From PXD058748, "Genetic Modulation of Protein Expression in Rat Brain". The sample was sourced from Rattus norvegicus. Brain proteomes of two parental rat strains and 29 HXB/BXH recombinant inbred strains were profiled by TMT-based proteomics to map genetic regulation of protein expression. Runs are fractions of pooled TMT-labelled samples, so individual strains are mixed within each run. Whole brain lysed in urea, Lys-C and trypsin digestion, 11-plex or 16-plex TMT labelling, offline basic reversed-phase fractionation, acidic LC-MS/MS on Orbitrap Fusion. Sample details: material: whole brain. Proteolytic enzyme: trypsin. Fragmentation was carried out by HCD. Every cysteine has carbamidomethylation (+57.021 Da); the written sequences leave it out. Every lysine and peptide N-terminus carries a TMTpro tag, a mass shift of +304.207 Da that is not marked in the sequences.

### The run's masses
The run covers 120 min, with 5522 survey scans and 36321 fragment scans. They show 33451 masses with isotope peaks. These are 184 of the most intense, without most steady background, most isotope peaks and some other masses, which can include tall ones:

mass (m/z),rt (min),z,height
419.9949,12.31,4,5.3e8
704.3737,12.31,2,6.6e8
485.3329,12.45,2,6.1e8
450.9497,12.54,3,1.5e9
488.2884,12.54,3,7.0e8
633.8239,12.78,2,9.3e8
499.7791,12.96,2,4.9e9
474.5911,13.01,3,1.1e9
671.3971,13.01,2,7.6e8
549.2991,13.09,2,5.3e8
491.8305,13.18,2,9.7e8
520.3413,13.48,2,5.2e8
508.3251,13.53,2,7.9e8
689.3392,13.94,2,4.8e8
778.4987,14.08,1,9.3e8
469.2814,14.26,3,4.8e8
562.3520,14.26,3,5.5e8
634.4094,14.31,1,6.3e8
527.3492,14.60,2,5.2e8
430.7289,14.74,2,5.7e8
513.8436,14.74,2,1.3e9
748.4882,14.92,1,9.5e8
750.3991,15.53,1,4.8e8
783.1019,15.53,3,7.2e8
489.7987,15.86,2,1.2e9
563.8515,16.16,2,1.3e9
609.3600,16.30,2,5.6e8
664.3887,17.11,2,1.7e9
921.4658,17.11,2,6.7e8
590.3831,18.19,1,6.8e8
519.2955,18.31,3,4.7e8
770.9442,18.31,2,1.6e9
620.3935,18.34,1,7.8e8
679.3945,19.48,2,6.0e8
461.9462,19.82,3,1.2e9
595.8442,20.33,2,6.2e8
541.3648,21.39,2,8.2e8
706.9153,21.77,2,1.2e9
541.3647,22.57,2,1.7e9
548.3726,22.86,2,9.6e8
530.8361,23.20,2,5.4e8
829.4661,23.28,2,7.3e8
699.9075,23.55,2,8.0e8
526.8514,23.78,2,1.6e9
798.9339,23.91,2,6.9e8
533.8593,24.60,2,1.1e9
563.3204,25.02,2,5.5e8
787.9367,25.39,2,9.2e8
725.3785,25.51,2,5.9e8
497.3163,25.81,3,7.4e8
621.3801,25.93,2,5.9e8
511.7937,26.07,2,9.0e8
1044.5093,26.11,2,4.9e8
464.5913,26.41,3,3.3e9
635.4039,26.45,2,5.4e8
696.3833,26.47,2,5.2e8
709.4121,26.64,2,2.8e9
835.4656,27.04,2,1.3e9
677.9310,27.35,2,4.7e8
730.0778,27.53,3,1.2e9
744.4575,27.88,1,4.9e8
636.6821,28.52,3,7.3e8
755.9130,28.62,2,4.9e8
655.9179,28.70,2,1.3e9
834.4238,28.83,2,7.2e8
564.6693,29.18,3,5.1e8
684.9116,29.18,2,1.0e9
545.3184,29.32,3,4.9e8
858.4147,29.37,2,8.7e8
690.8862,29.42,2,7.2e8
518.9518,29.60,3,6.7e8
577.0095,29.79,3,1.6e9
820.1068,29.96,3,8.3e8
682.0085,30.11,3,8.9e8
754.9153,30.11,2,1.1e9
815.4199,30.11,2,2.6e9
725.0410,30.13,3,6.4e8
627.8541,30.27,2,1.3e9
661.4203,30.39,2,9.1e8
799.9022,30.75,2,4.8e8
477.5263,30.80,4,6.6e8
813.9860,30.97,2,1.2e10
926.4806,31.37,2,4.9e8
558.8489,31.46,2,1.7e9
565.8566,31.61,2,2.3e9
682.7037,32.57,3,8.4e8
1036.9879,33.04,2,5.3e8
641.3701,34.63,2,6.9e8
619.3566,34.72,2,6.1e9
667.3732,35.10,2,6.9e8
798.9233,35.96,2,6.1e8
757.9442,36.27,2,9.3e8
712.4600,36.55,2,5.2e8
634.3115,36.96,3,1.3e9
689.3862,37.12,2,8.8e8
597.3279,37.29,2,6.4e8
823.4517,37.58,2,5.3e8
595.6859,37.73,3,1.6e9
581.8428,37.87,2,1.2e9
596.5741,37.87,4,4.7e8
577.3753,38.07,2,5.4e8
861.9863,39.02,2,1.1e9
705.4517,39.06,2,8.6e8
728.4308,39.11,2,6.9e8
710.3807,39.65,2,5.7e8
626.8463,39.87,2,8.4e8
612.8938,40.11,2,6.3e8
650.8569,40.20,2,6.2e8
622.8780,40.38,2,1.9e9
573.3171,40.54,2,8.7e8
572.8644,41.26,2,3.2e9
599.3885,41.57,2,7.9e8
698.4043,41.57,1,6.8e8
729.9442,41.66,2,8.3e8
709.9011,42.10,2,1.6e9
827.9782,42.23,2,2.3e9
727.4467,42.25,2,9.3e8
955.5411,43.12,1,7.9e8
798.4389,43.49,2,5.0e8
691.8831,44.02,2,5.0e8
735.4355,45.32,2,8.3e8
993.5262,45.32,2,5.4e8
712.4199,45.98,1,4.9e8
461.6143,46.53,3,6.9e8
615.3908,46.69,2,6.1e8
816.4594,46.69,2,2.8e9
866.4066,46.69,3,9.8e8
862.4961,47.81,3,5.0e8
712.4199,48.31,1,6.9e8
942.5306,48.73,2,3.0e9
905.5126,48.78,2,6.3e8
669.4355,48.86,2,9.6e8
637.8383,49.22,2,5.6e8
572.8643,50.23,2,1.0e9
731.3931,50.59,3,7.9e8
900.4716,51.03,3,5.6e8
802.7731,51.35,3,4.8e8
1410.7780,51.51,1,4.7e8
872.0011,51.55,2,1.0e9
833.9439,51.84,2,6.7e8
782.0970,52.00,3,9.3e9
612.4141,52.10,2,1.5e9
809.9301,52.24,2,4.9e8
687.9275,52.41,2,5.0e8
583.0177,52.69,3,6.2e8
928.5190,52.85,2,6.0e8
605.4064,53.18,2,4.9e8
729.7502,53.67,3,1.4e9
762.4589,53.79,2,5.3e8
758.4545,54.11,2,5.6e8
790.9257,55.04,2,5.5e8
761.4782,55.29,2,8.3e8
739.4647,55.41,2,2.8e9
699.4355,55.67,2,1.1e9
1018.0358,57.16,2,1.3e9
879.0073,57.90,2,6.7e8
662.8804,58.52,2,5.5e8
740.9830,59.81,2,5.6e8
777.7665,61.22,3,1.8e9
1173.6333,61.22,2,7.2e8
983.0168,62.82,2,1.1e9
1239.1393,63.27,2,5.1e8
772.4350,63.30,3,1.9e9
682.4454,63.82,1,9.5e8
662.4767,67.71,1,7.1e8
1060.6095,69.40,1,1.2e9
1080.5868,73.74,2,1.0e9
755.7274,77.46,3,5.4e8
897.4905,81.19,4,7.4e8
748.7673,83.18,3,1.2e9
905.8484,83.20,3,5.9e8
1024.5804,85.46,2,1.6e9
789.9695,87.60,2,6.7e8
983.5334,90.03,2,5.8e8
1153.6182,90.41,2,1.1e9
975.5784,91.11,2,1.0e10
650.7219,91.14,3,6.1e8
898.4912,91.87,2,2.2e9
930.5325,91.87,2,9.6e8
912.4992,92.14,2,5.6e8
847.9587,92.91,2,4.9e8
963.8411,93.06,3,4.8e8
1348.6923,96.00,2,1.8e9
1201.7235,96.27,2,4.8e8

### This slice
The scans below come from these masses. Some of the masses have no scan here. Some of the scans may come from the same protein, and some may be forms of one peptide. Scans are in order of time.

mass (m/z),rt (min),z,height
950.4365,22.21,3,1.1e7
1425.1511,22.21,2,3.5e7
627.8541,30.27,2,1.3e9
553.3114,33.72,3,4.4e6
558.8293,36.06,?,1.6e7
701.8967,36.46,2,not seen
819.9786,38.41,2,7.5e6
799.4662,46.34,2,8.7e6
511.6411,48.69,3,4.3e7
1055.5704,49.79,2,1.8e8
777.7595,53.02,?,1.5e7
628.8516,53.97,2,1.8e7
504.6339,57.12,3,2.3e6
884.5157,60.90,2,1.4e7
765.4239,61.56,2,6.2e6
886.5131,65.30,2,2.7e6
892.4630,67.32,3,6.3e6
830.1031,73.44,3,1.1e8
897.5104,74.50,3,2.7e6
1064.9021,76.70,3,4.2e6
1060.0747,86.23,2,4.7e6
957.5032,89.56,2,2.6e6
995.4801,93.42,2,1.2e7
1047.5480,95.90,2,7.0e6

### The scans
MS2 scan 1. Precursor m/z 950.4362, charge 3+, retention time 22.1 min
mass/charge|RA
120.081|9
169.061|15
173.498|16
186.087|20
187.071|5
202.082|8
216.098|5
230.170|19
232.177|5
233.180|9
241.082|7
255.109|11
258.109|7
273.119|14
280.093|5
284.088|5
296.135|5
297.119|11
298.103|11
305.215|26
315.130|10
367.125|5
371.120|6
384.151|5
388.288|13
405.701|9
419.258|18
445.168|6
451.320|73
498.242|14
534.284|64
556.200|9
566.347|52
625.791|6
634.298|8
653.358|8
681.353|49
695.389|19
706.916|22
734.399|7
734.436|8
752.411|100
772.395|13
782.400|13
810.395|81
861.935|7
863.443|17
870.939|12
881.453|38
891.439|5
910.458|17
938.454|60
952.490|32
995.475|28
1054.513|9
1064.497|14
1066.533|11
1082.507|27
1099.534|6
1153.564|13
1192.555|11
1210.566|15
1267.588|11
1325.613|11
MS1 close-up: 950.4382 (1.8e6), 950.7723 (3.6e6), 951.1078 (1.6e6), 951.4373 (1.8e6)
First choice: NDFEQGSQGQEGDSNAEGEDK, probability 99%
Assigned peaks: 120.081 -> immonium F; 169.061 -> internal EG-H2O; 186.087 -> internal QG; 187.071 -> internal EG; 202.082 -> internal SN; 216.098 -> internal SQ; 255.109 -> internal QGS-H2O; 258.109 -> internal EQ; 273.119 -> internal QGS; 297.119 -> internal EQG-H2O; 305.215 -> tag ion; 315.130 -> internal EQG; 419.258 -> b1; 451.320 -> y1; 534.284 -> b2; 566.347 -> y2; 625.791 -> y9-H2O++; 653.358 -> a3; 681.353 -> b3; 695.389 -> y3; 734.399 -> y4-H2O; 752.411 -> y4; 782.400 -> a4; 810.395 -> b4; 863.443 -> y5-H2O; 881.453 -> y5; 910.458 -> a5; 938.454 -> b5; 952.490 -> y6; 995.475 -> b6; 1054.513 -> a7; 1064.497 -> b7-H2O; 1066.533 -> y7; 1082.507 -> b7; 1153.564 -> y8; 1192.555 -> b8-H2O; 1210.566 -> b8; 1267.588 -> b9; 1325.613 -> y10

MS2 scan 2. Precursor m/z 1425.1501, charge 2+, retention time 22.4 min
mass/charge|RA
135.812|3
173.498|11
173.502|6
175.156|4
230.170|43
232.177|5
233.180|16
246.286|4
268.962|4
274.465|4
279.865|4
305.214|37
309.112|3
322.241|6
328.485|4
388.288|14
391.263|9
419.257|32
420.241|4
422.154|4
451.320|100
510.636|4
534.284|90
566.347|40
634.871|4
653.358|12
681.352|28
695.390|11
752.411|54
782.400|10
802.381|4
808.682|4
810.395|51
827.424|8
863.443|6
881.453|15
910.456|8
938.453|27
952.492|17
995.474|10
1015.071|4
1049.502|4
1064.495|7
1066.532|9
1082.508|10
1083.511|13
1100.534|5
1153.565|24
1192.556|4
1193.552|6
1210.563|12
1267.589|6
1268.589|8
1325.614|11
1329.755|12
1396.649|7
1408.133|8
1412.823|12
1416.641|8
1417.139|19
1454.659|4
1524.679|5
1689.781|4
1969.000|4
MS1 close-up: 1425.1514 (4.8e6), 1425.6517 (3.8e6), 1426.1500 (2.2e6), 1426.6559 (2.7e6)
Same neutral mass as scan 1, in a different charge state and at about the same time. Recurring here: scan 1's y2, y3, y4, y5, y6, y7, y8 and y10.
First choice: NDFEQGSQGQEGDSNAEGEDK, probability 99%
Assigned peaks: 305.214 -> tag ion; 391.263 -> a1; 419.257 -> b1; 451.320 -> y1; 534.284 -> b2; 566.347 -> y2; 653.358 -> a3; 681.352 -> b3; 695.390 -> y3; 752.411 -> y4; 782.400 -> a4; 810.395 -> b4; 863.443 -> y5-H2O; 881.453 -> y5; 910.456 -> a5; 938.453 -> b5; 952.492 -> y6; 995.474 -> b6; 1049.502 -> y7-NH3; 1064.495 -> b7-H2O; 1066.532 -> y7; 1082.508 -> b7; 1083.511 -> b7 iso1; 1153.565 -> y8; 1192.556 -> b8-H2O; 1193.552 -> b8-H2O iso1; 1210.563 -> b8; 1267.589 -> b9; 1268.589 -> y9; 1325.614 -> y10; 1416.641 -> precursor-NH3++; 1417.139 -> precursor-NH3++ iso1; 1454.659 -> y11; 1524.679 -> b11

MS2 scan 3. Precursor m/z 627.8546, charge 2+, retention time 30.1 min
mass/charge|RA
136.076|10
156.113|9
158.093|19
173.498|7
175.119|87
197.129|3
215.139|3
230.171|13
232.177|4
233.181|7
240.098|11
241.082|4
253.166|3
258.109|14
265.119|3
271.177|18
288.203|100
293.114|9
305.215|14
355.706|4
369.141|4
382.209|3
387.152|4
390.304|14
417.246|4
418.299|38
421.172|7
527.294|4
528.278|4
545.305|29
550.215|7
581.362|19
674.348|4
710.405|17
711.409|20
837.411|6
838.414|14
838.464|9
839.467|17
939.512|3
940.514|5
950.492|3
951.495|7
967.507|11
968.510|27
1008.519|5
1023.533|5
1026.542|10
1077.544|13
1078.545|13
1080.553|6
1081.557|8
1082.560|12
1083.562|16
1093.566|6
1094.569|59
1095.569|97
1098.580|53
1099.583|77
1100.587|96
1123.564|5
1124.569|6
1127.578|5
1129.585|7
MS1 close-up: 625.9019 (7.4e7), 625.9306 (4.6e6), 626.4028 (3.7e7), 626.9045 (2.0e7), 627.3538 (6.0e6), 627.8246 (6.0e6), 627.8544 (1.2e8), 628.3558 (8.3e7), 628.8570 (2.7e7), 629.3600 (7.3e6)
First choice: LYEQEIR, probability 55%
Assigned peaks: 136.076 -> immonium Y; 158.093 -> y1-NH3; 175.119 -> y1; 271.177 -> y2-NH3; 288.203 -> y2; 305.215 -> tag ion; 369.141 -> internal EQE-H2O; 387.152 -> internal EQE; 390.304 -> a1; 417.246 -> y3; 418.299 -> b1; 421.172 -> internal YEQ; 527.294 -> y4-H2O; 528.278 -> y4-NH3; 545.305 -> y4; 550.215 -> internal YEQE; 581.362 -> b2; 674.348 -> y5; 710.405 -> b3; 837.411 -> y6; 838.464 -> b4; 939.512 -> a5; 967.507 -> b5

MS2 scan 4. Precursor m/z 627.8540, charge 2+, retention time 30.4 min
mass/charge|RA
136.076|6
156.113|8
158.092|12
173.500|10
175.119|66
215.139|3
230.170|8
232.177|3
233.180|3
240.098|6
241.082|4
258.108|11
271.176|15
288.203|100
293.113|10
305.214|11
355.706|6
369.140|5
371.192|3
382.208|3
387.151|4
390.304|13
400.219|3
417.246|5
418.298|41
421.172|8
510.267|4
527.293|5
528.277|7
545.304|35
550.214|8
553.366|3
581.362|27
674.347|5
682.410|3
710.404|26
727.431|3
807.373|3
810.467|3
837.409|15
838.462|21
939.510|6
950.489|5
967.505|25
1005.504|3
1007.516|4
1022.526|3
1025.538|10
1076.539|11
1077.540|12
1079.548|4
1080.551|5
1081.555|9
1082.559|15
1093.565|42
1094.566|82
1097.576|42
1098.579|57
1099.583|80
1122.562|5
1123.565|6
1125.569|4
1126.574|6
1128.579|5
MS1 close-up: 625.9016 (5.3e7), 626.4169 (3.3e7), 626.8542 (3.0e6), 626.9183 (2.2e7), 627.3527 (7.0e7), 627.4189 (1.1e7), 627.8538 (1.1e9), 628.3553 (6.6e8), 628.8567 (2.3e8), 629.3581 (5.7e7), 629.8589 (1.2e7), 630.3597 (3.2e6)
First choice: LYEQEIR, probability 60%
Assigned peaks: 136.076 -> immonium Y; 158.092 -> y1-NH3; 175.119 -> y1; 240.098 -> internal EQ-H2O; 258.108 -> internal EQ; 271.176 -> y2-NH3; 288.203 -> y2; 293.113 -> internal YE; 305.214 -> tag ion; 369.140 -> internal EQE-H2O; 371.192 -> internal QEI; 387.151 -> internal EQE; 390.304 -> a1; 400.219 -> y3-NH3; 417.246 -> y3; 418.298 -> b1; 421.172 -> internal YEQ; 527.293 -> y4-H2O; 528.277 -> y4-NH3; 545.304 -> y4; 550.214 -> internal YEQE; 553.366 -> a2; 581.362 -> b2; 674.347 -> y5; 682.410 -> a3; 710.404 -> b3; 810.467 -> a4; 837.409 -> y6; 838.462 -> b4; 939.510 -> a5; 967.505 -> b5

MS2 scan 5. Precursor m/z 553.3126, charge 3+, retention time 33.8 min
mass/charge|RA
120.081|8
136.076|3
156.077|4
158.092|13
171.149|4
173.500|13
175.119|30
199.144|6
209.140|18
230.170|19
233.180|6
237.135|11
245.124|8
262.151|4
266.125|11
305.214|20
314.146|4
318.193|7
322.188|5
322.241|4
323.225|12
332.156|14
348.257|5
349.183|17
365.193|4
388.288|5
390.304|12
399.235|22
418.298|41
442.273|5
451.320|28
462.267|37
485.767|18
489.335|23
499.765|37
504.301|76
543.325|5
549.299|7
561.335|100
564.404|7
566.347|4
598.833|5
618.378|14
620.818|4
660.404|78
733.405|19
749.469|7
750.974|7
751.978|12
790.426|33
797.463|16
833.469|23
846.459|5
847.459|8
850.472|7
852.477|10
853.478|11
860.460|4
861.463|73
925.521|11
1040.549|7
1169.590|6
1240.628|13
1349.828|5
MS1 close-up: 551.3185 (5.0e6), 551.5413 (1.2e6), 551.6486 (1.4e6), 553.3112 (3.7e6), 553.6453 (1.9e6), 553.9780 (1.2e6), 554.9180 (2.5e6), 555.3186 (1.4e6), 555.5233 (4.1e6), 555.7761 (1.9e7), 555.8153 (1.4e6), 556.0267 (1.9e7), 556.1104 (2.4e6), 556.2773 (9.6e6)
First choice: LAEDGAHVVISSR, probability 99%
Assigned peaks: 158.092 -> y1-NH3; 171.149 -> internal VV-CO; 175.119 -> y1; 199.144 -> internal VV; 209.140 -> internal HV-CO; 237.135 -> internal HV; 245.124 -> y2-NH3; 262.151 -> y2; 266.125 -> internal GAH; 305.214 -> tag ion; 332.156 -> y3-NH3; 349.183 -> y3; 365.193 -> internal GAHV; 390.304 -> a1; 399.235 -> y7++; 418.298 -> b1; 462.267 -> y4; 489.335 -> b2; 499.765 -> b7++; 543.325 -> y5-H2O; 549.299 -> b8++; 561.335 -> y5; 598.833 -> b9++; 618.378 -> b3; 620.818 -> y12++; 660.404 -> y6; 733.405 -> b4; 790.426 -> b5; 797.463 -> y7; 833.469 -> a6; 861.463 -> b6; 925.521 -> y9; 1040.549 -> y10; 1169.590 -> y11; 1240.628 -> y12

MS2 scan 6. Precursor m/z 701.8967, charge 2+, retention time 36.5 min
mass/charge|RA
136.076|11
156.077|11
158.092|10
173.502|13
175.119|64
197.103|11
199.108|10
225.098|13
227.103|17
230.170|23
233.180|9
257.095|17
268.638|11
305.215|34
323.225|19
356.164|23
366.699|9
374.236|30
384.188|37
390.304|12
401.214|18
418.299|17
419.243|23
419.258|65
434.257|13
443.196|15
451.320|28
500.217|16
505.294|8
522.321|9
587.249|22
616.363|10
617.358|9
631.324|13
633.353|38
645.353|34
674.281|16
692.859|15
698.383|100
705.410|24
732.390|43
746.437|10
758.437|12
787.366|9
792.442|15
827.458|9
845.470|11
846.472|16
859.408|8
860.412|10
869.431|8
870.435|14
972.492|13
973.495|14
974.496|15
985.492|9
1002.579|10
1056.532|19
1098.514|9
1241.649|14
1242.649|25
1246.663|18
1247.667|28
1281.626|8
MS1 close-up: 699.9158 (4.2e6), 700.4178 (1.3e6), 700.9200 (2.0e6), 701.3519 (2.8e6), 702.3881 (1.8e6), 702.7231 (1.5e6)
First choice: LTADSPIPER, probability 99%
Assigned peaks: 158.092 -> y1-NH3; 175.119 -> y1; 305.215 -> tag ion; 384.188 -> y3-NH3; 390.304 -> a1; 401.214 -> y3; 418.299 -> b1; 698.383 -> y6; 705.410 -> b4; 792.442 -> b5; 985.492 -> y9; 1002.579 -> b7
Further peaks fit a co-eluting peptide: NPEISHM(ox)LNNPDIMR, charge 3, m/z 701.02; its peaks: 419.243 -> y3; 631.324 -> y5; 645.353 -> b3; 758.437 -> b4; 845.470 -> b5; 859.408 -> y7; 972.492 -> y8; 1242.649 -> b8

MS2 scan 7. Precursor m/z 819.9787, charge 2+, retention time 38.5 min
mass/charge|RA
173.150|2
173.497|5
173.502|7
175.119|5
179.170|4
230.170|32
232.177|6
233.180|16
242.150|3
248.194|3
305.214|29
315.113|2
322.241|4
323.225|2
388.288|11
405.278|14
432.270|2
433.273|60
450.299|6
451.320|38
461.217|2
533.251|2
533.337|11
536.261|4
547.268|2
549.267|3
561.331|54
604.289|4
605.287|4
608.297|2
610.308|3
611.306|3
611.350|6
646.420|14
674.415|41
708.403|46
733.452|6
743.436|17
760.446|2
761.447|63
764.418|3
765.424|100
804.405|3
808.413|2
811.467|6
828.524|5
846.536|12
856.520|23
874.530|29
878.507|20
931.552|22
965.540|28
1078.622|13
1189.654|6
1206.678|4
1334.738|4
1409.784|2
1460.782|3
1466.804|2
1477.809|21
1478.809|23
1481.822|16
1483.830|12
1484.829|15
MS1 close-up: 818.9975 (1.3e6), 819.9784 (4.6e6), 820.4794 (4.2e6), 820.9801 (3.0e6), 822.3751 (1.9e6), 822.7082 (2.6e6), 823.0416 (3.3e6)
First choice: QQLSIGPCK, probability 99%
Assigned peaks: 242.150 -> internal QL; 305.214 -> tag ion; 315.113 -> internal GPC; 405.278 -> a1; 433.273 -> b1; 451.320 -> y1; 533.337 -> a2; 561.331 -> b2; 611.350 -> y2; 646.420 -> a3; 674.415 -> b3; 708.403 -> y3; 733.452 -> a4; 743.436 -> b4-H2O; 761.447 -> b4; 765.424 -> y4; 811.467 -> precursor-NH3++; 846.536 -> a5; 856.520 -> b5-H2O; 874.530 -> b5; 878.507 -> y5; 931.552 -> b6; 965.540 -> y6; 1078.622 -> y7; 1189.654 -> y8-NH3; 1206.678 -> y8

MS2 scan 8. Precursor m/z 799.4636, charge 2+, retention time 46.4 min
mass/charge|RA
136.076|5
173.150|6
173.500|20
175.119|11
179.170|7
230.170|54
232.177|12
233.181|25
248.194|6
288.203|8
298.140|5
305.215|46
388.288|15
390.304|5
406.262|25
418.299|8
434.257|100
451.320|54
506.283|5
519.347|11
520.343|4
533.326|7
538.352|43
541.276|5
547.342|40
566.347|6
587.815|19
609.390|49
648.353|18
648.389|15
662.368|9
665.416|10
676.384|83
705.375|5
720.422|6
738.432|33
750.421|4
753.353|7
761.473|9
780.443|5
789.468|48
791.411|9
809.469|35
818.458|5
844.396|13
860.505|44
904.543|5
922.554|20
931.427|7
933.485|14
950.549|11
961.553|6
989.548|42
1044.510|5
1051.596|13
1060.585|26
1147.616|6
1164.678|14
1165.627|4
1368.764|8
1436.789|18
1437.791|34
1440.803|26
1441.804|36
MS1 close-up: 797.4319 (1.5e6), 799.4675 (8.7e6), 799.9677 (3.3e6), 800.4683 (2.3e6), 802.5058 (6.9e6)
First choice: ELELAEASK, probability 90%
Assigned peaks: 305.215 -> tag ion; 406.262 -> a1; 434.257 -> b1; 451.320 -> y1; 519.347 -> a2; 520.343 -> y2-H2O; 538.352 -> y2; 547.342 -> b2; 609.390 -> y3; 648.389 -> a3; 676.384 -> b3; 720.422 -> y4-H2O; 738.432 -> y4; 761.473 -> a4; 789.468 -> b4; 809.469 -> y5; 860.505 -> b5; 904.543 -> y6-H2O; 922.554 -> y6; 961.553 -> a6; 989.548 -> b6; 1051.596 -> y7; 1060.585 -> b7; 1147.616 -> b8; 1164.678 -> y8

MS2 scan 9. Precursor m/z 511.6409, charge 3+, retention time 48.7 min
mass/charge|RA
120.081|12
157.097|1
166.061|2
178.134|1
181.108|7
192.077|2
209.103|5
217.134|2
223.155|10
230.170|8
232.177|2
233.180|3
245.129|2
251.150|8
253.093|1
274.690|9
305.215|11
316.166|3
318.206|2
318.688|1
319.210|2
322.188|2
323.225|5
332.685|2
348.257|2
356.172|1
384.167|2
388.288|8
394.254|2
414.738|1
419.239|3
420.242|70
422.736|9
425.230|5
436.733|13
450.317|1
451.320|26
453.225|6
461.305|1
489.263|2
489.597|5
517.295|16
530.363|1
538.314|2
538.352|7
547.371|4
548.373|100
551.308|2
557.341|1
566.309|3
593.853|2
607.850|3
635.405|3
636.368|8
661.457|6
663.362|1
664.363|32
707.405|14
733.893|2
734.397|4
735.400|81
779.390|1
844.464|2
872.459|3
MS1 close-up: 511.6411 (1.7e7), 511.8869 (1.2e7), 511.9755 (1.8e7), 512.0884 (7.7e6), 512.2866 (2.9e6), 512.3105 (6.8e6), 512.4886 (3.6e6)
First choice: DPFAHLPK, probability 99%
Assigned peaks: 120.081 -> immonium F; 181.108 -> internal AH-CO; 209.103 -> internal AH; 217.134 -> internal PF-CO; 223.155 -> internal HL-CO; 245.129 -> internal PF; 251.150 -> internal HL; 274.690 -> y2++; 305.215 -> tag ion; 316.166 -> internal PFA; 322.188 -> internal AHL; 356.172 -> internal FAH; 419.239 -> internal AHLP; 420.242 -> b1; 436.733 -> b5++; 451.320 -> y1; 453.225 -> internal PFAH; 517.295 -> b2; 530.363 -> y2-H2O; 548.373 -> y2; 557.341 -> y7++; 566.309 -> internal PFAHL; 636.368 -> a3; 661.457 -> y3; 663.362 -> internal PFAHLP; 664.363 -> b3; 707.405 -> a4; 735.400 -> b4; 844.464 -> a5; 872.459 -> b5

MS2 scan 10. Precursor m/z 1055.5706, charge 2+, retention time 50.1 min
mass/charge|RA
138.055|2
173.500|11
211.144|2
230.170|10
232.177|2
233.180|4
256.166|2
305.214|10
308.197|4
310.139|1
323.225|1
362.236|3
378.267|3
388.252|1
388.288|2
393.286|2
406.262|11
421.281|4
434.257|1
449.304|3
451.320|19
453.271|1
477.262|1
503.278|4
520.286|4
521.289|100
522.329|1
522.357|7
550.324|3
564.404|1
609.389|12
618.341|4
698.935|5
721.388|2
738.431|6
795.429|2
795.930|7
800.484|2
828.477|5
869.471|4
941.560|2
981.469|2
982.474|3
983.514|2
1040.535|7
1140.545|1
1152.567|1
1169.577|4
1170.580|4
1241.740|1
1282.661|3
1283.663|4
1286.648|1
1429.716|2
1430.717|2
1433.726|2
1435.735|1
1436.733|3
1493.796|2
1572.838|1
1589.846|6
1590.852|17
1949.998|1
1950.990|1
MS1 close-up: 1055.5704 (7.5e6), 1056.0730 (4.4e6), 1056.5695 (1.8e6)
First choice: TDPPIIEGNMESAK, probability 99%
Assigned peaks: 211.144 -> internal PI; 305.214 -> tag ion; 308.197 -> internal PPI; 310.139 -> internal DPP; 378.267 -> a1; 406.262 -> b1; 421.281 -> internal PPII; 451.320 -> y1; 453.271 -> internal PIIE; 503.278 -> b2-H2O; 521.289 -> b2; 522.357 -> y2; 550.324 -> internal PPIIE; 609.389 -> y3; 618.341 -> b3; 738.431 -> y4; 795.429 -> y12++; 800.484 -> a5; 828.477 -> b5; 869.471 -> y5; 941.560 -> b6; 983.514 -> y6; 1040.535 -> y7; 1169.577 -> y8; 1170.580 -> y8 iso1; 1282.661 -> y9; 1283.663 -> y9 iso1; 1572.838 -> y12-NH3; 1589.846 -> y12

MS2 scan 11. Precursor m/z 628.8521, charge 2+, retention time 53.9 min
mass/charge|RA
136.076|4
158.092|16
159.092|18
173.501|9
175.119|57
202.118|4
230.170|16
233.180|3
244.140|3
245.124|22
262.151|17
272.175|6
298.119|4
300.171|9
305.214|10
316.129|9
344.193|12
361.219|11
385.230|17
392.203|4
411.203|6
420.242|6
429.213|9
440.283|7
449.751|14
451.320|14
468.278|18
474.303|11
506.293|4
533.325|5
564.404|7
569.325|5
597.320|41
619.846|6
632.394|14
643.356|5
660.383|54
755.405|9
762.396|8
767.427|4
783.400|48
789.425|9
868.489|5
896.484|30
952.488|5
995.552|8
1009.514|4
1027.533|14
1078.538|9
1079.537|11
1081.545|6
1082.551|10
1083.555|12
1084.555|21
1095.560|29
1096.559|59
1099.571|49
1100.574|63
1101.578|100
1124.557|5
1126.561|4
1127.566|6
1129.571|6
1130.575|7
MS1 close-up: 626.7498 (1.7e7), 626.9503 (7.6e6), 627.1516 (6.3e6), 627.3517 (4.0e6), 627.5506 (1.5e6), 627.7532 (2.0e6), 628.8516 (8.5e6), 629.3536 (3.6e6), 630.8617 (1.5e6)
First choice: YEWLVSR, probability 99%
Assigned peaks: 136.076 -> immonium Y; 158.092 -> y1-NH3; 159.092 -> immonium W; 175.119 -> y1; 244.140 -> y2-H2O; 245.124 -> y2-NH3; 262.151 -> y2; 272.175 -> internal WL-CO; 298.119 -> internal EW-H2O; 300.171 -> internal WL; 305.214 -> tag ion; 316.129 -> internal EW; 344.193 -> y3-NH3; 361.219 -> y3; 411.203 -> internal EWL-H2O; 429.213 -> internal EWL; 440.283 -> a1; 468.278 -> b1; 474.303 -> y4; 569.325 -> a2; 597.320 -> b2; 619.846 -> precursor-H2O++; 643.356 -> y5-NH3; 660.383 -> y5; 755.405 -> a3; 783.400 -> b3; 789.425 -> y6; 868.489 -> a4; 896.484 -> b4; 995.552 -> b5

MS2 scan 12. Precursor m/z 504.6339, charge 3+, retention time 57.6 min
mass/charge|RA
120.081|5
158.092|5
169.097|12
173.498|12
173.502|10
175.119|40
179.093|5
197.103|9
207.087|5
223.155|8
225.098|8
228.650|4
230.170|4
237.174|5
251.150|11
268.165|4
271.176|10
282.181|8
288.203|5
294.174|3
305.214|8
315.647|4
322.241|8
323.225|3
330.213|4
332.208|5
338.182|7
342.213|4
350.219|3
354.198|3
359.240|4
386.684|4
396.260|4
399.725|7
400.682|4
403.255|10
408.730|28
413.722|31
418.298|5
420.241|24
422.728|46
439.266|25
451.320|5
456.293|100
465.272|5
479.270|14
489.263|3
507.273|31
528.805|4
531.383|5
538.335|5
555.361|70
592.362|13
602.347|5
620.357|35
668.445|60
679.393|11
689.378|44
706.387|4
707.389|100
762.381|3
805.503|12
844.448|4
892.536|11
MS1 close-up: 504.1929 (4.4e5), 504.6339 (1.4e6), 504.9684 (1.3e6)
First choice: DSLSHLVPALR, probability 99%
Assigned peaks: 158.092 -> y1-NH3; 169.097 -> internal PA; 175.119 -> y1; 197.103 -> internal SH-CO; 207.087 -> internal SH-H2O; 223.155 -> internal HL-CO; 225.098 -> internal SH; 228.650 -> y4++; 251.150 -> internal HL; 268.165 -> internal VPA; 271.176 -> y2-NH3; 282.181 -> internal PAL; 288.203 -> y2; 305.214 -> tag ion; 338.182 -> internal LSH; 342.213 -> y3-NH3; 350.219 -> internal HLV; 359.240 -> y3; 403.255 -> y7++; 413.722 -> b5-H2O++; 420.241 -> b1; 422.728 -> b5++; 439.266 -> y4-NH3; 456.293 -> y4; 479.270 -> b6++; 489.263 -> b2-H2O; 507.273 -> b2; 528.805 -> b7++; 538.335 -> y5-NH3; 555.361 -> y5; 592.362 -> a3; 602.347 -> b3-H2O; 620.357 -> b3; 668.445 -> y6; 679.393 -> a4; 689.378 -> b4-H2O; 707.389 -> b4; 805.503 -> y7; 844.448 -> b5; 892.536 -> y8

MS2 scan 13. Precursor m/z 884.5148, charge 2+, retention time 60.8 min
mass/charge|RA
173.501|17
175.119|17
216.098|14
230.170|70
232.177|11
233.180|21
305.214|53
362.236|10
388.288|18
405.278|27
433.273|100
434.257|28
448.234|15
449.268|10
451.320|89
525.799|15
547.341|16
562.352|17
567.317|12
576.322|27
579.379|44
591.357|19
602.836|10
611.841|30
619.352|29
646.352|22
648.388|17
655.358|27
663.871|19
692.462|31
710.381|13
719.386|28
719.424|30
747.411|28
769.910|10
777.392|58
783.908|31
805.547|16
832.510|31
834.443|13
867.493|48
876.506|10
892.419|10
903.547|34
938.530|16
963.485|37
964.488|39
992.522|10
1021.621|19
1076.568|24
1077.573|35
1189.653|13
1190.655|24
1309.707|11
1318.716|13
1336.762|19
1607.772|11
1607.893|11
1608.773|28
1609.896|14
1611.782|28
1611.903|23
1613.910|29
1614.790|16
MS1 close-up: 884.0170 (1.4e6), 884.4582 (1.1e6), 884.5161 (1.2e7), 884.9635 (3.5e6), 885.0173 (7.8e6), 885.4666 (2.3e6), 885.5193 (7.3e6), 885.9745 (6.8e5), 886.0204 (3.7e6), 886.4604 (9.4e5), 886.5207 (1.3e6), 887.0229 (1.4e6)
First choice: QWQSELLQK, probability 99%
Assigned peaks: 305.214 -> tag ion; 405.278 -> a1; 433.273 -> b1; 451.320 -> y1; 562.352 -> y2-NH3; 579.379 -> y2; 591.357 -> a2; 619.352 -> b2; 692.462 -> y3; 747.411 -> b3; 805.547 -> y4; 834.443 -> b4; 963.485 -> b5; 964.488 -> b5 iso1; 1021.621 -> y6; 1076.568 -> b6; 1189.653 -> b7

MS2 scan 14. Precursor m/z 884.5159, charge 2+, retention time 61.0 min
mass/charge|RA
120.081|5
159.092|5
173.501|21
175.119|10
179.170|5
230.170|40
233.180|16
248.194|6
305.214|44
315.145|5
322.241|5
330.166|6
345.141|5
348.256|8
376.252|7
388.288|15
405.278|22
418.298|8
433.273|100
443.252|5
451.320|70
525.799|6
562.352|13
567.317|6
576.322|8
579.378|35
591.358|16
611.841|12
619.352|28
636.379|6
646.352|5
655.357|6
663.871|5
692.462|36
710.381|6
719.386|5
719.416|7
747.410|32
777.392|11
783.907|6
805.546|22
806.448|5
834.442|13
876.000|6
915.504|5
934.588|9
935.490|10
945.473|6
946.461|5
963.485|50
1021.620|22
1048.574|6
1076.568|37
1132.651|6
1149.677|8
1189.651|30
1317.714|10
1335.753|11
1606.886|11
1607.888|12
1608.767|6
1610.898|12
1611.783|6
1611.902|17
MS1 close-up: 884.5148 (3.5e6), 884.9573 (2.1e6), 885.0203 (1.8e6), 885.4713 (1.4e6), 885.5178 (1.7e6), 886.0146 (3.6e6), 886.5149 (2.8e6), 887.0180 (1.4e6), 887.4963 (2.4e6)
The same precursor as scan 13 and at about the same time. The peaks in common include that scan's b5, b6, b7, y1, y2, y3, y4 and y6.
First choice: QWQSELLQK, probability 99%
Assigned peaks: 159.092 -> immonium W; 305.214 -> tag ion; 315.145 -> internal WQ; 330.166 -> internal SEL; 345.141 -> internal QSE; 405.278 -> a1; 433.273 -> b1; 443.252 -> internal SELL; 451.320 -> y1; 562.352 -> y2-NH3; 579.378 -> y2; 591.358 -> a2; 619.352 -> b2; 692.462 -> y3; 719.416 -> a3; 747.410 -> b3; 805.546 -> y4; 806.448 -> a4; 834.442 -> b4; 876.000 -> precursor-NH3++; 934.588 -> y5; 935.490 -> a5; 945.473 -> b5-H2O; 946.461 -> b5-NH3; 963.485 -> b5; 1021.620 -> y6; 1048.574 -> a6; 1076.568 -> b6; 1132.651 -> y7-NH3; 1149.677 -> y7; 1189.651 -> b7; 1317.714 -> b8; 1335.753 -> y8

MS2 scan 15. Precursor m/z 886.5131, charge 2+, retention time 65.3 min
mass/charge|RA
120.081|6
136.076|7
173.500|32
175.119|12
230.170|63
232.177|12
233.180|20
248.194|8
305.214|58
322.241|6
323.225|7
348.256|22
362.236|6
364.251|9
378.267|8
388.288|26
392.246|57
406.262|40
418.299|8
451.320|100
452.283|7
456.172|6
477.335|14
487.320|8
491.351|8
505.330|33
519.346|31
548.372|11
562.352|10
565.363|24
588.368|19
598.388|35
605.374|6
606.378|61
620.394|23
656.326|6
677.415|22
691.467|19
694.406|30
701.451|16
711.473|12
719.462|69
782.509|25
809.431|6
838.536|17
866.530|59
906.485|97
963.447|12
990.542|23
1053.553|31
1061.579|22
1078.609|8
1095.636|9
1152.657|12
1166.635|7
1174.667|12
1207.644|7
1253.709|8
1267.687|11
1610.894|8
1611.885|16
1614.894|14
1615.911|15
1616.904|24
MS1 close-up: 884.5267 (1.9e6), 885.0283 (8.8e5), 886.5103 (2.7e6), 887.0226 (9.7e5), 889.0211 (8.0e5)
First choice: SITLFPDENK, probability 90%
Assigned peaks: 120.081 -> immonium F; 305.214 -> tag ion; 364.251 -> a1; 392.246 -> b1; 451.320 -> y1; 456.172 -> internal PDEN; 477.335 -> a2; 487.320 -> b2-H2O; 505.330 -> b2; 565.363 -> y2; 588.368 -> b3-H2O; 606.378 -> b3; 691.467 -> a4; 694.406 -> y3; 701.451 -> b4-H2O; 719.462 -> b4; 809.431 -> y4; 838.536 -> a5; 866.530 -> b5; 906.485 -> y5; 1053.553 -> y6; 1078.609 -> b7; 1166.635 -> y7; 1207.644 -> b8; 1267.687 -> y8

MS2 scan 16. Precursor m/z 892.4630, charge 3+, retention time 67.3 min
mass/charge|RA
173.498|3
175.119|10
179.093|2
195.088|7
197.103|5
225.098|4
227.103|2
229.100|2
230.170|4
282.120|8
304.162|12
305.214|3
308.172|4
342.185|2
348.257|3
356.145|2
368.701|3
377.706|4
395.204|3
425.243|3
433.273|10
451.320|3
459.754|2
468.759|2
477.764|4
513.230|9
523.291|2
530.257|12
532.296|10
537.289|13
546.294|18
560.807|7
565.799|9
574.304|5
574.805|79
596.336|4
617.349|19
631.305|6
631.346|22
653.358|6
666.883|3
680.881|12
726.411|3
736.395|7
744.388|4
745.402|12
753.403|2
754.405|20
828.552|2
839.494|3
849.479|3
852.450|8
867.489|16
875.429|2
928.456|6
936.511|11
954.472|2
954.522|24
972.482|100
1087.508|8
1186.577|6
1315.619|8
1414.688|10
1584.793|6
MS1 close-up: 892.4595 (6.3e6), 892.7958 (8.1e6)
First choice: QYGTISHGIVEVDPMLTPEER, probability 99%
Assigned peaks: 175.119 -> y1; 195.088 -> internal HG; 197.103 -> internal SH-CO; 225.098 -> internal SH; 227.103 -> internal PE; 229.100 -> internal PM; 282.120 -> internal SHG; 304.162 -> y2; 305.214 -> tag ion; 308.172 -> internal HGI; 342.185 -> internal PML; 356.145 -> internal PEE; 395.204 -> internal ISHG; 433.273 -> b1; 513.230 -> y4-NH3; 530.257 -> y4; 537.289 -> b7-H2O++; 546.294 -> b7++; 565.799 -> b8-H2O++; 574.805 -> b8++; 596.336 -> b2; 631.305 -> y5; 631.346 -> b9++; 653.358 -> b3; 680.881 -> b10++; 726.411 -> a4; 736.395 -> b4-H2O; 744.388 -> y6; 745.402 -> b11++; 754.405 -> b4; 839.494 -> a5; 849.479 -> b5-H2O; 852.450 -> b13++; 867.489 -> b5; 875.429 -> y7; 936.511 -> b6-H2O; 954.472 -> y8-H2O; 954.522 -> b6; 972.482 -> y8; 1087.508 -> y9; 1186.577 -> y10; 1315.619 -> y11; 1414.688 -> y12; 1584.793 -> y14

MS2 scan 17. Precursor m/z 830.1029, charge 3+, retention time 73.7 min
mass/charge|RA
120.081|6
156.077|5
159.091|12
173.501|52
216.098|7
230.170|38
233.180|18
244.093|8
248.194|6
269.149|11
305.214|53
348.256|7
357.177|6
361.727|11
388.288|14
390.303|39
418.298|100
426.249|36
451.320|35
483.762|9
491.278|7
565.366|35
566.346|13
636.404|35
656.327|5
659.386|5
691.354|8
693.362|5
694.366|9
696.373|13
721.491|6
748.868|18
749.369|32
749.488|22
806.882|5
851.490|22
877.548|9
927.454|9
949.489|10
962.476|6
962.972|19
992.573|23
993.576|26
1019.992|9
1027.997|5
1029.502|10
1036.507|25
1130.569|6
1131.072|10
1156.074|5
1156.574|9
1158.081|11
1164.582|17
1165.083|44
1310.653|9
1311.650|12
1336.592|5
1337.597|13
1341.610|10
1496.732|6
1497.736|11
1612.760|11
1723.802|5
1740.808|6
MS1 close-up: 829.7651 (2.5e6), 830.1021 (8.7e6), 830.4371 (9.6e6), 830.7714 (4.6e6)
First choice: IFALQDWSQEDERDK, probability 99%
Assigned peaks: 120.081 -> immonium F; 159.091 -> immonium W; 216.098 -> internal SQ; 244.093 -> internal QD; 305.214 -> tag ion; 357.177 -> internal LQD; 361.727 -> y3++; 390.303 -> a1; 418.298 -> b1; 426.249 -> y4++; 451.320 -> y1; 483.762 -> y5++; 565.366 -> b2; 566.346 -> y2; 636.404 -> b3; 721.491 -> a4; 748.868 -> y9++; 749.488 -> b4; 851.490 -> y4; 877.548 -> b5; 949.489 -> y5-NH3; 962.476 -> y13++; 992.573 -> b6; 993.576 -> b6 iso1; 1310.653 -> y8; 1311.650 -> y8 iso1; 1496.732 -> y9; 1497.736 -> y9 iso1

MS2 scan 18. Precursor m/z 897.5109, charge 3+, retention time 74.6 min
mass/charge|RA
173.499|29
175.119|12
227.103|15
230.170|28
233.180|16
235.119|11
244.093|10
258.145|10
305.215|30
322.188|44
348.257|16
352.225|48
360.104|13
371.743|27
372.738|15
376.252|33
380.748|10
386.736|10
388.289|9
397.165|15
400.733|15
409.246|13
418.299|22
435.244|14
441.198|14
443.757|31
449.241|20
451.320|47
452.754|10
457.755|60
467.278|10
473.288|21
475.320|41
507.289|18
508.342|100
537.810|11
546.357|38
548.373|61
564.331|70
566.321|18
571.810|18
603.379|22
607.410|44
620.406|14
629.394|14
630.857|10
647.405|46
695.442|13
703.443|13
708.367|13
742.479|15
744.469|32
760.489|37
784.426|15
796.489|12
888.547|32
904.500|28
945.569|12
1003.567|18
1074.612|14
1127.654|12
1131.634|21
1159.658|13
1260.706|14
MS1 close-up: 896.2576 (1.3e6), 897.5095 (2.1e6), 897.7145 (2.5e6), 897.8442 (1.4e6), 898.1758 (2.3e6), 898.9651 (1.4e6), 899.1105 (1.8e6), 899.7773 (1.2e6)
First choice: AVATLQGEGLSVTGVVCHVGK, probability 99%
Assigned peaks: 244.093 -> internal GEG; 258.145 -> internal GLS; 305.215 -> tag ion; 348.257 -> a1; 372.738 -> y4++; 376.252 -> b1; 397.165 -> internal VCH; 451.320 -> y1; 452.754 -> y5++; 475.320 -> b2; 508.342 -> y2; 546.357 -> b3; 607.410 -> y3; 629.394 -> b4-H2O; 630.857 -> y9++; 647.405 -> b4; 742.479 -> b5-H2O; 744.469 -> y4; 760.489 -> b5; 888.547 -> b6; 904.500 -> y5; 945.569 -> b7; 1003.567 -> y6; 1074.612 -> b8; 1131.634 -> b9; 1159.658 -> y8; 1260.706 -> y9

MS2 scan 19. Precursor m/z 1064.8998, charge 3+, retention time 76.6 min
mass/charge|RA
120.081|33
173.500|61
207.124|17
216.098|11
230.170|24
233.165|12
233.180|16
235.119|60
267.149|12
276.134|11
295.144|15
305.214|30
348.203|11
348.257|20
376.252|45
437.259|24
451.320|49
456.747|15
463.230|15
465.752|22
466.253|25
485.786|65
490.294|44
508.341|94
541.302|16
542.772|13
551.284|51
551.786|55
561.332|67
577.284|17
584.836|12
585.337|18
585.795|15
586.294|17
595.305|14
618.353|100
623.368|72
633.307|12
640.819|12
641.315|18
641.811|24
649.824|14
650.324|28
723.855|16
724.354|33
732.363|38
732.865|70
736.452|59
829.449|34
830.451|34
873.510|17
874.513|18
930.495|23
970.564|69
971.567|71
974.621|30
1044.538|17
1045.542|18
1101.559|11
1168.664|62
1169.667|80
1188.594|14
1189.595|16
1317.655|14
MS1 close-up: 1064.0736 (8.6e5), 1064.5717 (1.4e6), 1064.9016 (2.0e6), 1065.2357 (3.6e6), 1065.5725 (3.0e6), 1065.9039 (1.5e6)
First choice: ANAGPNTNGSQFFITTVPTPHLDGK, probability 99%
Assigned peaks: 120.081 -> immonium F; 207.124 -> internal PH-CO; 216.098 -> internal NT; 235.119 -> internal PH; 267.149 -> internal FF-CO; 276.134 -> internal QF; 295.144 -> internal FF; 305.214 -> tag ion; 348.203 -> internal PHL; 348.257 -> a1; 376.252 -> b1; 437.259 -> y5++; 451.320 -> y1; 463.230 -> internal PHLD; 485.786 -> y6++; 490.294 -> b2; 508.341 -> y2; 561.332 -> b3; 584.836 -> y8++; 618.353 -> b4; 623.368 -> y3; 736.452 -> y4; 829.449 -> b6; 830.451 -> b6 iso1; 873.510 -> y5; 874.513 -> y5 iso1; 930.495 -> b7; 970.564 -> y6; 971.567 -> y6 iso1; 1044.538 -> b8; 1045.542 -> b8 iso1; 1101.559 -> b9; 1168.664 -> y8; 1169.667 -> y8 iso1; 1188.594 -> b10; 1189.595 -> b10 iso1

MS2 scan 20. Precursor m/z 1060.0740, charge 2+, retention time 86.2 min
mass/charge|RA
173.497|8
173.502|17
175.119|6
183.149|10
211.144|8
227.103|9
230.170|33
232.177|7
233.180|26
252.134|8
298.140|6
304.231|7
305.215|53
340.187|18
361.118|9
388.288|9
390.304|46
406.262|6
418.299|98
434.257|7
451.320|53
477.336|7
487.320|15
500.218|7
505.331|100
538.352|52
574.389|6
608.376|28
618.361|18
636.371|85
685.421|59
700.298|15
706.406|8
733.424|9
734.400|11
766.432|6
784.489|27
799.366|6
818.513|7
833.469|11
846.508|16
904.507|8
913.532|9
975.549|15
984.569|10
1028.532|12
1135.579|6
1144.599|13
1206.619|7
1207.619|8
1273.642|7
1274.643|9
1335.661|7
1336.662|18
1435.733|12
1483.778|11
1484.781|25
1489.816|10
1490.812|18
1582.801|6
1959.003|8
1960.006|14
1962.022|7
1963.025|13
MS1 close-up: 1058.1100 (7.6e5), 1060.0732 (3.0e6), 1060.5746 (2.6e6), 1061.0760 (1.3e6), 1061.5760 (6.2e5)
First choice: LSMPIECAEVFSK, probability 99%
Assigned peaks: 183.149 -> internal PI-CO; 211.144 -> internal PI; 305.215 -> tag ion; 340.187 -> internal PIE; 361.118 -> internal ECA; 390.304 -> a1; 418.299 -> b1; 451.320 -> y1; 477.336 -> a2; 487.320 -> b2-H2O; 500.218 -> internal PIEC; 505.331 -> b2; 538.352 -> y2; 608.376 -> a3; 618.361 -> b3-H2O; 636.371 -> b3; 685.421 -> y3; 700.298 -> internal PIECAE; 733.424 -> b4; 784.489 -> y4; 818.513 -> a5; 846.508 -> b5; 913.532 -> y5; 975.549 -> b6; 984.569 -> y6; 1135.579 -> b7; 1144.599 -> y7; 1206.619 -> b8; 1207.619 -> b8 iso1; 1273.642 -> y8; 1274.643 -> y8 iso1; 1335.661 -> b9; 1483.778 -> y10

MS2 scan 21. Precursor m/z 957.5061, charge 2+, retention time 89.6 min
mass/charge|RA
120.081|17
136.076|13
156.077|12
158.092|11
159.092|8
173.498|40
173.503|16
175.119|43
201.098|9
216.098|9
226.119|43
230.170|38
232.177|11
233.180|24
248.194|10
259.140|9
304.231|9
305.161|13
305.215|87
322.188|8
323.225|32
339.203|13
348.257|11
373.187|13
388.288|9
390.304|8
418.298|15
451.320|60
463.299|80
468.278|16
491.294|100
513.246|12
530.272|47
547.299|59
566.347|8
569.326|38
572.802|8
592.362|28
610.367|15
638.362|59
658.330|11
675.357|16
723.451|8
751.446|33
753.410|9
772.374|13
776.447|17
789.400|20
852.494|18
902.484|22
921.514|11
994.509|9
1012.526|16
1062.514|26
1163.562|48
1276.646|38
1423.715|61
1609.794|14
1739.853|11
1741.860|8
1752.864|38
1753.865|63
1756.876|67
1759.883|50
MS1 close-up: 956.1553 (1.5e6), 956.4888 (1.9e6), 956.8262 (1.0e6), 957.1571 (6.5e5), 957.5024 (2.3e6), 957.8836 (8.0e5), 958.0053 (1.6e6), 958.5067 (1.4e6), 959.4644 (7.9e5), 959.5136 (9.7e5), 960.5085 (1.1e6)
First choice: WFLTCINQPQFR, probability 99%
Assigned peaks: 120.081 -> immonium F; 158.092 -> y1-NH3; 159.092 -> immonium W; 175.119 -> y1; 226.119 -> internal QP; 305.161 -> y2-NH3; 305.215 -> tag ion; 322.188 -> y2; 373.187 -> internal PQF; 463.299 -> a1; 491.294 -> b1; 530.272 -> y4-NH3; 547.299 -> y4; 610.367 -> a2; 638.362 -> b2; 658.330 -> y5-NH3; 675.357 -> y5; 723.451 -> a3; 751.446 -> b3; 772.374 -> y6-NH3; 789.400 -> y6; 852.494 -> b4; 902.484 -> y7; 994.509 -> b5-H2O; 1012.526 -> b5; 1062.514 -> y8; 1163.562 -> y9; 1276.646 -> y10; 1423.715 -> y11

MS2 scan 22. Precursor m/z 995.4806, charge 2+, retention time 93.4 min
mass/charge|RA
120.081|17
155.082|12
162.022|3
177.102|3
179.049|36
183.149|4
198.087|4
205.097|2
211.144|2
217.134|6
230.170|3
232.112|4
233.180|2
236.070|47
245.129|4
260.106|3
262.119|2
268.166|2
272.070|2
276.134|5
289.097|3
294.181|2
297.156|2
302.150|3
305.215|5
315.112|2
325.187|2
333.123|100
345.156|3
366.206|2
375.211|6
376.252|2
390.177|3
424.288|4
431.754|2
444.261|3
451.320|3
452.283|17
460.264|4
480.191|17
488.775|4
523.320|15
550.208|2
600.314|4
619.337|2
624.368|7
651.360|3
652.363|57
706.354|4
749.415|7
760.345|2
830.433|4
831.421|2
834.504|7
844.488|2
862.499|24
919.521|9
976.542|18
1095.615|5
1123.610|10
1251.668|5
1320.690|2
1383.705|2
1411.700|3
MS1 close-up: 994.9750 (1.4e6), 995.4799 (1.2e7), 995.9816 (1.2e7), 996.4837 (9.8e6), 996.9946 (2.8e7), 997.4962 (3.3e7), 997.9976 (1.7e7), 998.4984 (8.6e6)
First choice: FAEPIGGFQCVFPGC, probability 99%
Assigned peaks: 120.081 -> immonium F; 155.082 -> internal PG; 177.102 -> internal GF-CO; 179.049 -> y1; 183.149 -> internal PI-CO; 205.097 -> internal GF; 211.144 -> internal PI; 217.134 -> internal FP-CO; 232.112 -> internal CV-CO; 236.070 -> y2; 245.129 -> internal FP; 260.106 -> internal CV; 262.119 -> internal GGF; 268.166 -> internal PIG; 276.134 -> internal FQ; 289.097 -> internal QC; 302.150 -> internal FPG; 305.215 -> tag ion; 315.112 -> y3-H2O; 325.187 -> internal PIGG; 333.123 -> y3; 390.177 -> internal GGFQ; 424.288 -> a1; 452.283 -> b1; 480.191 -> y4; 523.320 -> b2; 600.314 -> internal PIGGFQ; 624.368 -> a3; 652.363 -> b3; 749.415 -> b4; 834.504 -> a5; 844.488 -> b5-H2O; 862.499 -> b5; 919.521 -> b6; 976.542 -> b7; 1095.615 -> a8; 1123.610 -> b8; 1251.668 -> b9; 1383.705 -> a10; 1411.700 -> b10

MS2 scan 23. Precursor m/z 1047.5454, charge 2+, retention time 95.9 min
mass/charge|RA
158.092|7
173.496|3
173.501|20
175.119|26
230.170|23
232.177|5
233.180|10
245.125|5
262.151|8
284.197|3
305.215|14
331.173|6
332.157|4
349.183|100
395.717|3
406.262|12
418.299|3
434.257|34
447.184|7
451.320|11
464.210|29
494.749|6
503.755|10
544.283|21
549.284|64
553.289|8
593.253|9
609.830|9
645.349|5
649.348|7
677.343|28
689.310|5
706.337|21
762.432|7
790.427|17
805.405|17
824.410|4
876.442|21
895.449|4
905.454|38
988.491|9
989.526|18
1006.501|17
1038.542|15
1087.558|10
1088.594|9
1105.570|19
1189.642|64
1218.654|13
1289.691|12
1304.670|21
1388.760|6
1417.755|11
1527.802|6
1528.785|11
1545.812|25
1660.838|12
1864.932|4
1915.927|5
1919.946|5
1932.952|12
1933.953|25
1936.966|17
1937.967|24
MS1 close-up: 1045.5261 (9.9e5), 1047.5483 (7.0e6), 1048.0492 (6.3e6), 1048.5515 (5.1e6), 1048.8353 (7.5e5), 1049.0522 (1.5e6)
First choice: EDQLDTVLAVLEDSSR, probability 99%
Assigned peaks: 158.092 -> y1-NH3; 175.119 -> y1; 245.125 -> y2-NH3; 262.151 -> y2; 284.197 -> internal VLA; 305.215 -> tag ion; 331.173 -> y3-H2O; 332.157 -> y3-NH3; 349.183 -> y3; 406.262 -> a1; 434.257 -> b1; 447.184 -> y4-NH3; 464.210 -> y4; 549.284 -> b2; 593.253 -> y5; 649.348 -> a3; 677.343 -> b3; 689.310 -> y6-NH3; 706.337 -> y6; 762.432 -> a4; 790.427 -> b4; 805.405 -> y7; 876.442 -> y8; 905.454 -> b5; 988.491 -> b6-H2O; 989.526 -> y9; 1006.501 -> b6; 1038.542 -> precursor-H2O++; 1087.558 -> b7-H2O; 1088.594 -> y10; 1105.570 -> b7; 1189.642 -> y11; 1218.654 -> b8; 1289.691 -> b9; 1304.670 -> y12; 1388.760 -> b10; 1417.755 -> y13; 1527.802 -> y14-H2O; 1528.785 -> y14-NH3; 1545.812 -> y14; 1660.838 -> y15

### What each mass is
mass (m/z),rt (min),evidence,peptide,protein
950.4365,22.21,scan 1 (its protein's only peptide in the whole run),NDFEQGSQGQEGDSNAEGEDK,Sparcl1 (rests on one peptide)
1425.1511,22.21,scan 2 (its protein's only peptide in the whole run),NDFEQGSQGQEGDSNAEGEDK,Sparcl1 (rests on one peptide)
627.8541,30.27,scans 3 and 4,LYEQEIR (uncertain),-
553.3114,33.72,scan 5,LAEDGAHVVISSR,Dhrs4
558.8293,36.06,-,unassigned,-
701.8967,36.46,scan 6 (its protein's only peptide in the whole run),LTADSPIPER,Ext2 (rests on one peptide)
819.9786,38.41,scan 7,QQLSIGPCK,a variant or close relative of Agap3
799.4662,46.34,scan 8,ELELAEASK,Tut1
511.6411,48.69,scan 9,DPFAHLPK,Tut1
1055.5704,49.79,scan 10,TDPPIIEGNMESAK,Cntn1
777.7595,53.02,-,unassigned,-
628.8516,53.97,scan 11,YEWLVSR,Arhgap35
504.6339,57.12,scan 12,DSLSHLVPALR,Ints4
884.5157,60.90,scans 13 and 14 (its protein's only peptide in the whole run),QWQSELLQK,Kctd8 (rests on one peptide)
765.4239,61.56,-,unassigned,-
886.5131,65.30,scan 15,SITLFPDENK,Ryr2
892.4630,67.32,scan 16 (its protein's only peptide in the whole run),QYGTISHGIVEVDPMLTPEER,Aplp2 (rests on one peptide)
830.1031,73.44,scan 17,IFALQDWSQEDERDK,Sucla2
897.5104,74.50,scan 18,AVATLQGEGLSVTGVVCHVGK,Dhrs4
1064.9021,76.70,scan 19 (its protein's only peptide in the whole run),ANAGPNTNGSQFFITTVPTPHLDGK,Ppid (rests on one peptide)
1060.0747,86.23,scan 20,LSMPIECAEVFSK,Ryr2
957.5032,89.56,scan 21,WFLTCINQPQFR,Tut1
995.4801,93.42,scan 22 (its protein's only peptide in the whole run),FAEPIGGFQCVFPGC,Ppme1 (rests on one peptide)
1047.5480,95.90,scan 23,EDQLDTVLAVLEDSSR,Ints4

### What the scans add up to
- Scans 5 and 18: 2 peptides of Dehydrogenase/reductase SDR family member 4 (Dhrs4, Q8VID1). These scans cover residues 53-65 and 73-93 of its 279 residues.
- Scans 8, 9 and 21: 3 peptides of Elongation factor 1-gamma (Tut1, A0A8I6ADU1). These scans cover residues 254-262, 970-981 and 1058-1065 of its 1217 residues.
- Scans 12 and 23: 2 peptides of Integrator complex subunit 4 (Ints4, A0ABK0LSN0). These scans cover residues 480-495 and 612-622 of its 997 residues.
- Scans 15 and 20: 2 peptides of Ryanodine receptor 2 (Ryr2, B0LPN4). These scans cover residues 1297-1309 and 1729-1738 of its 4955 residues.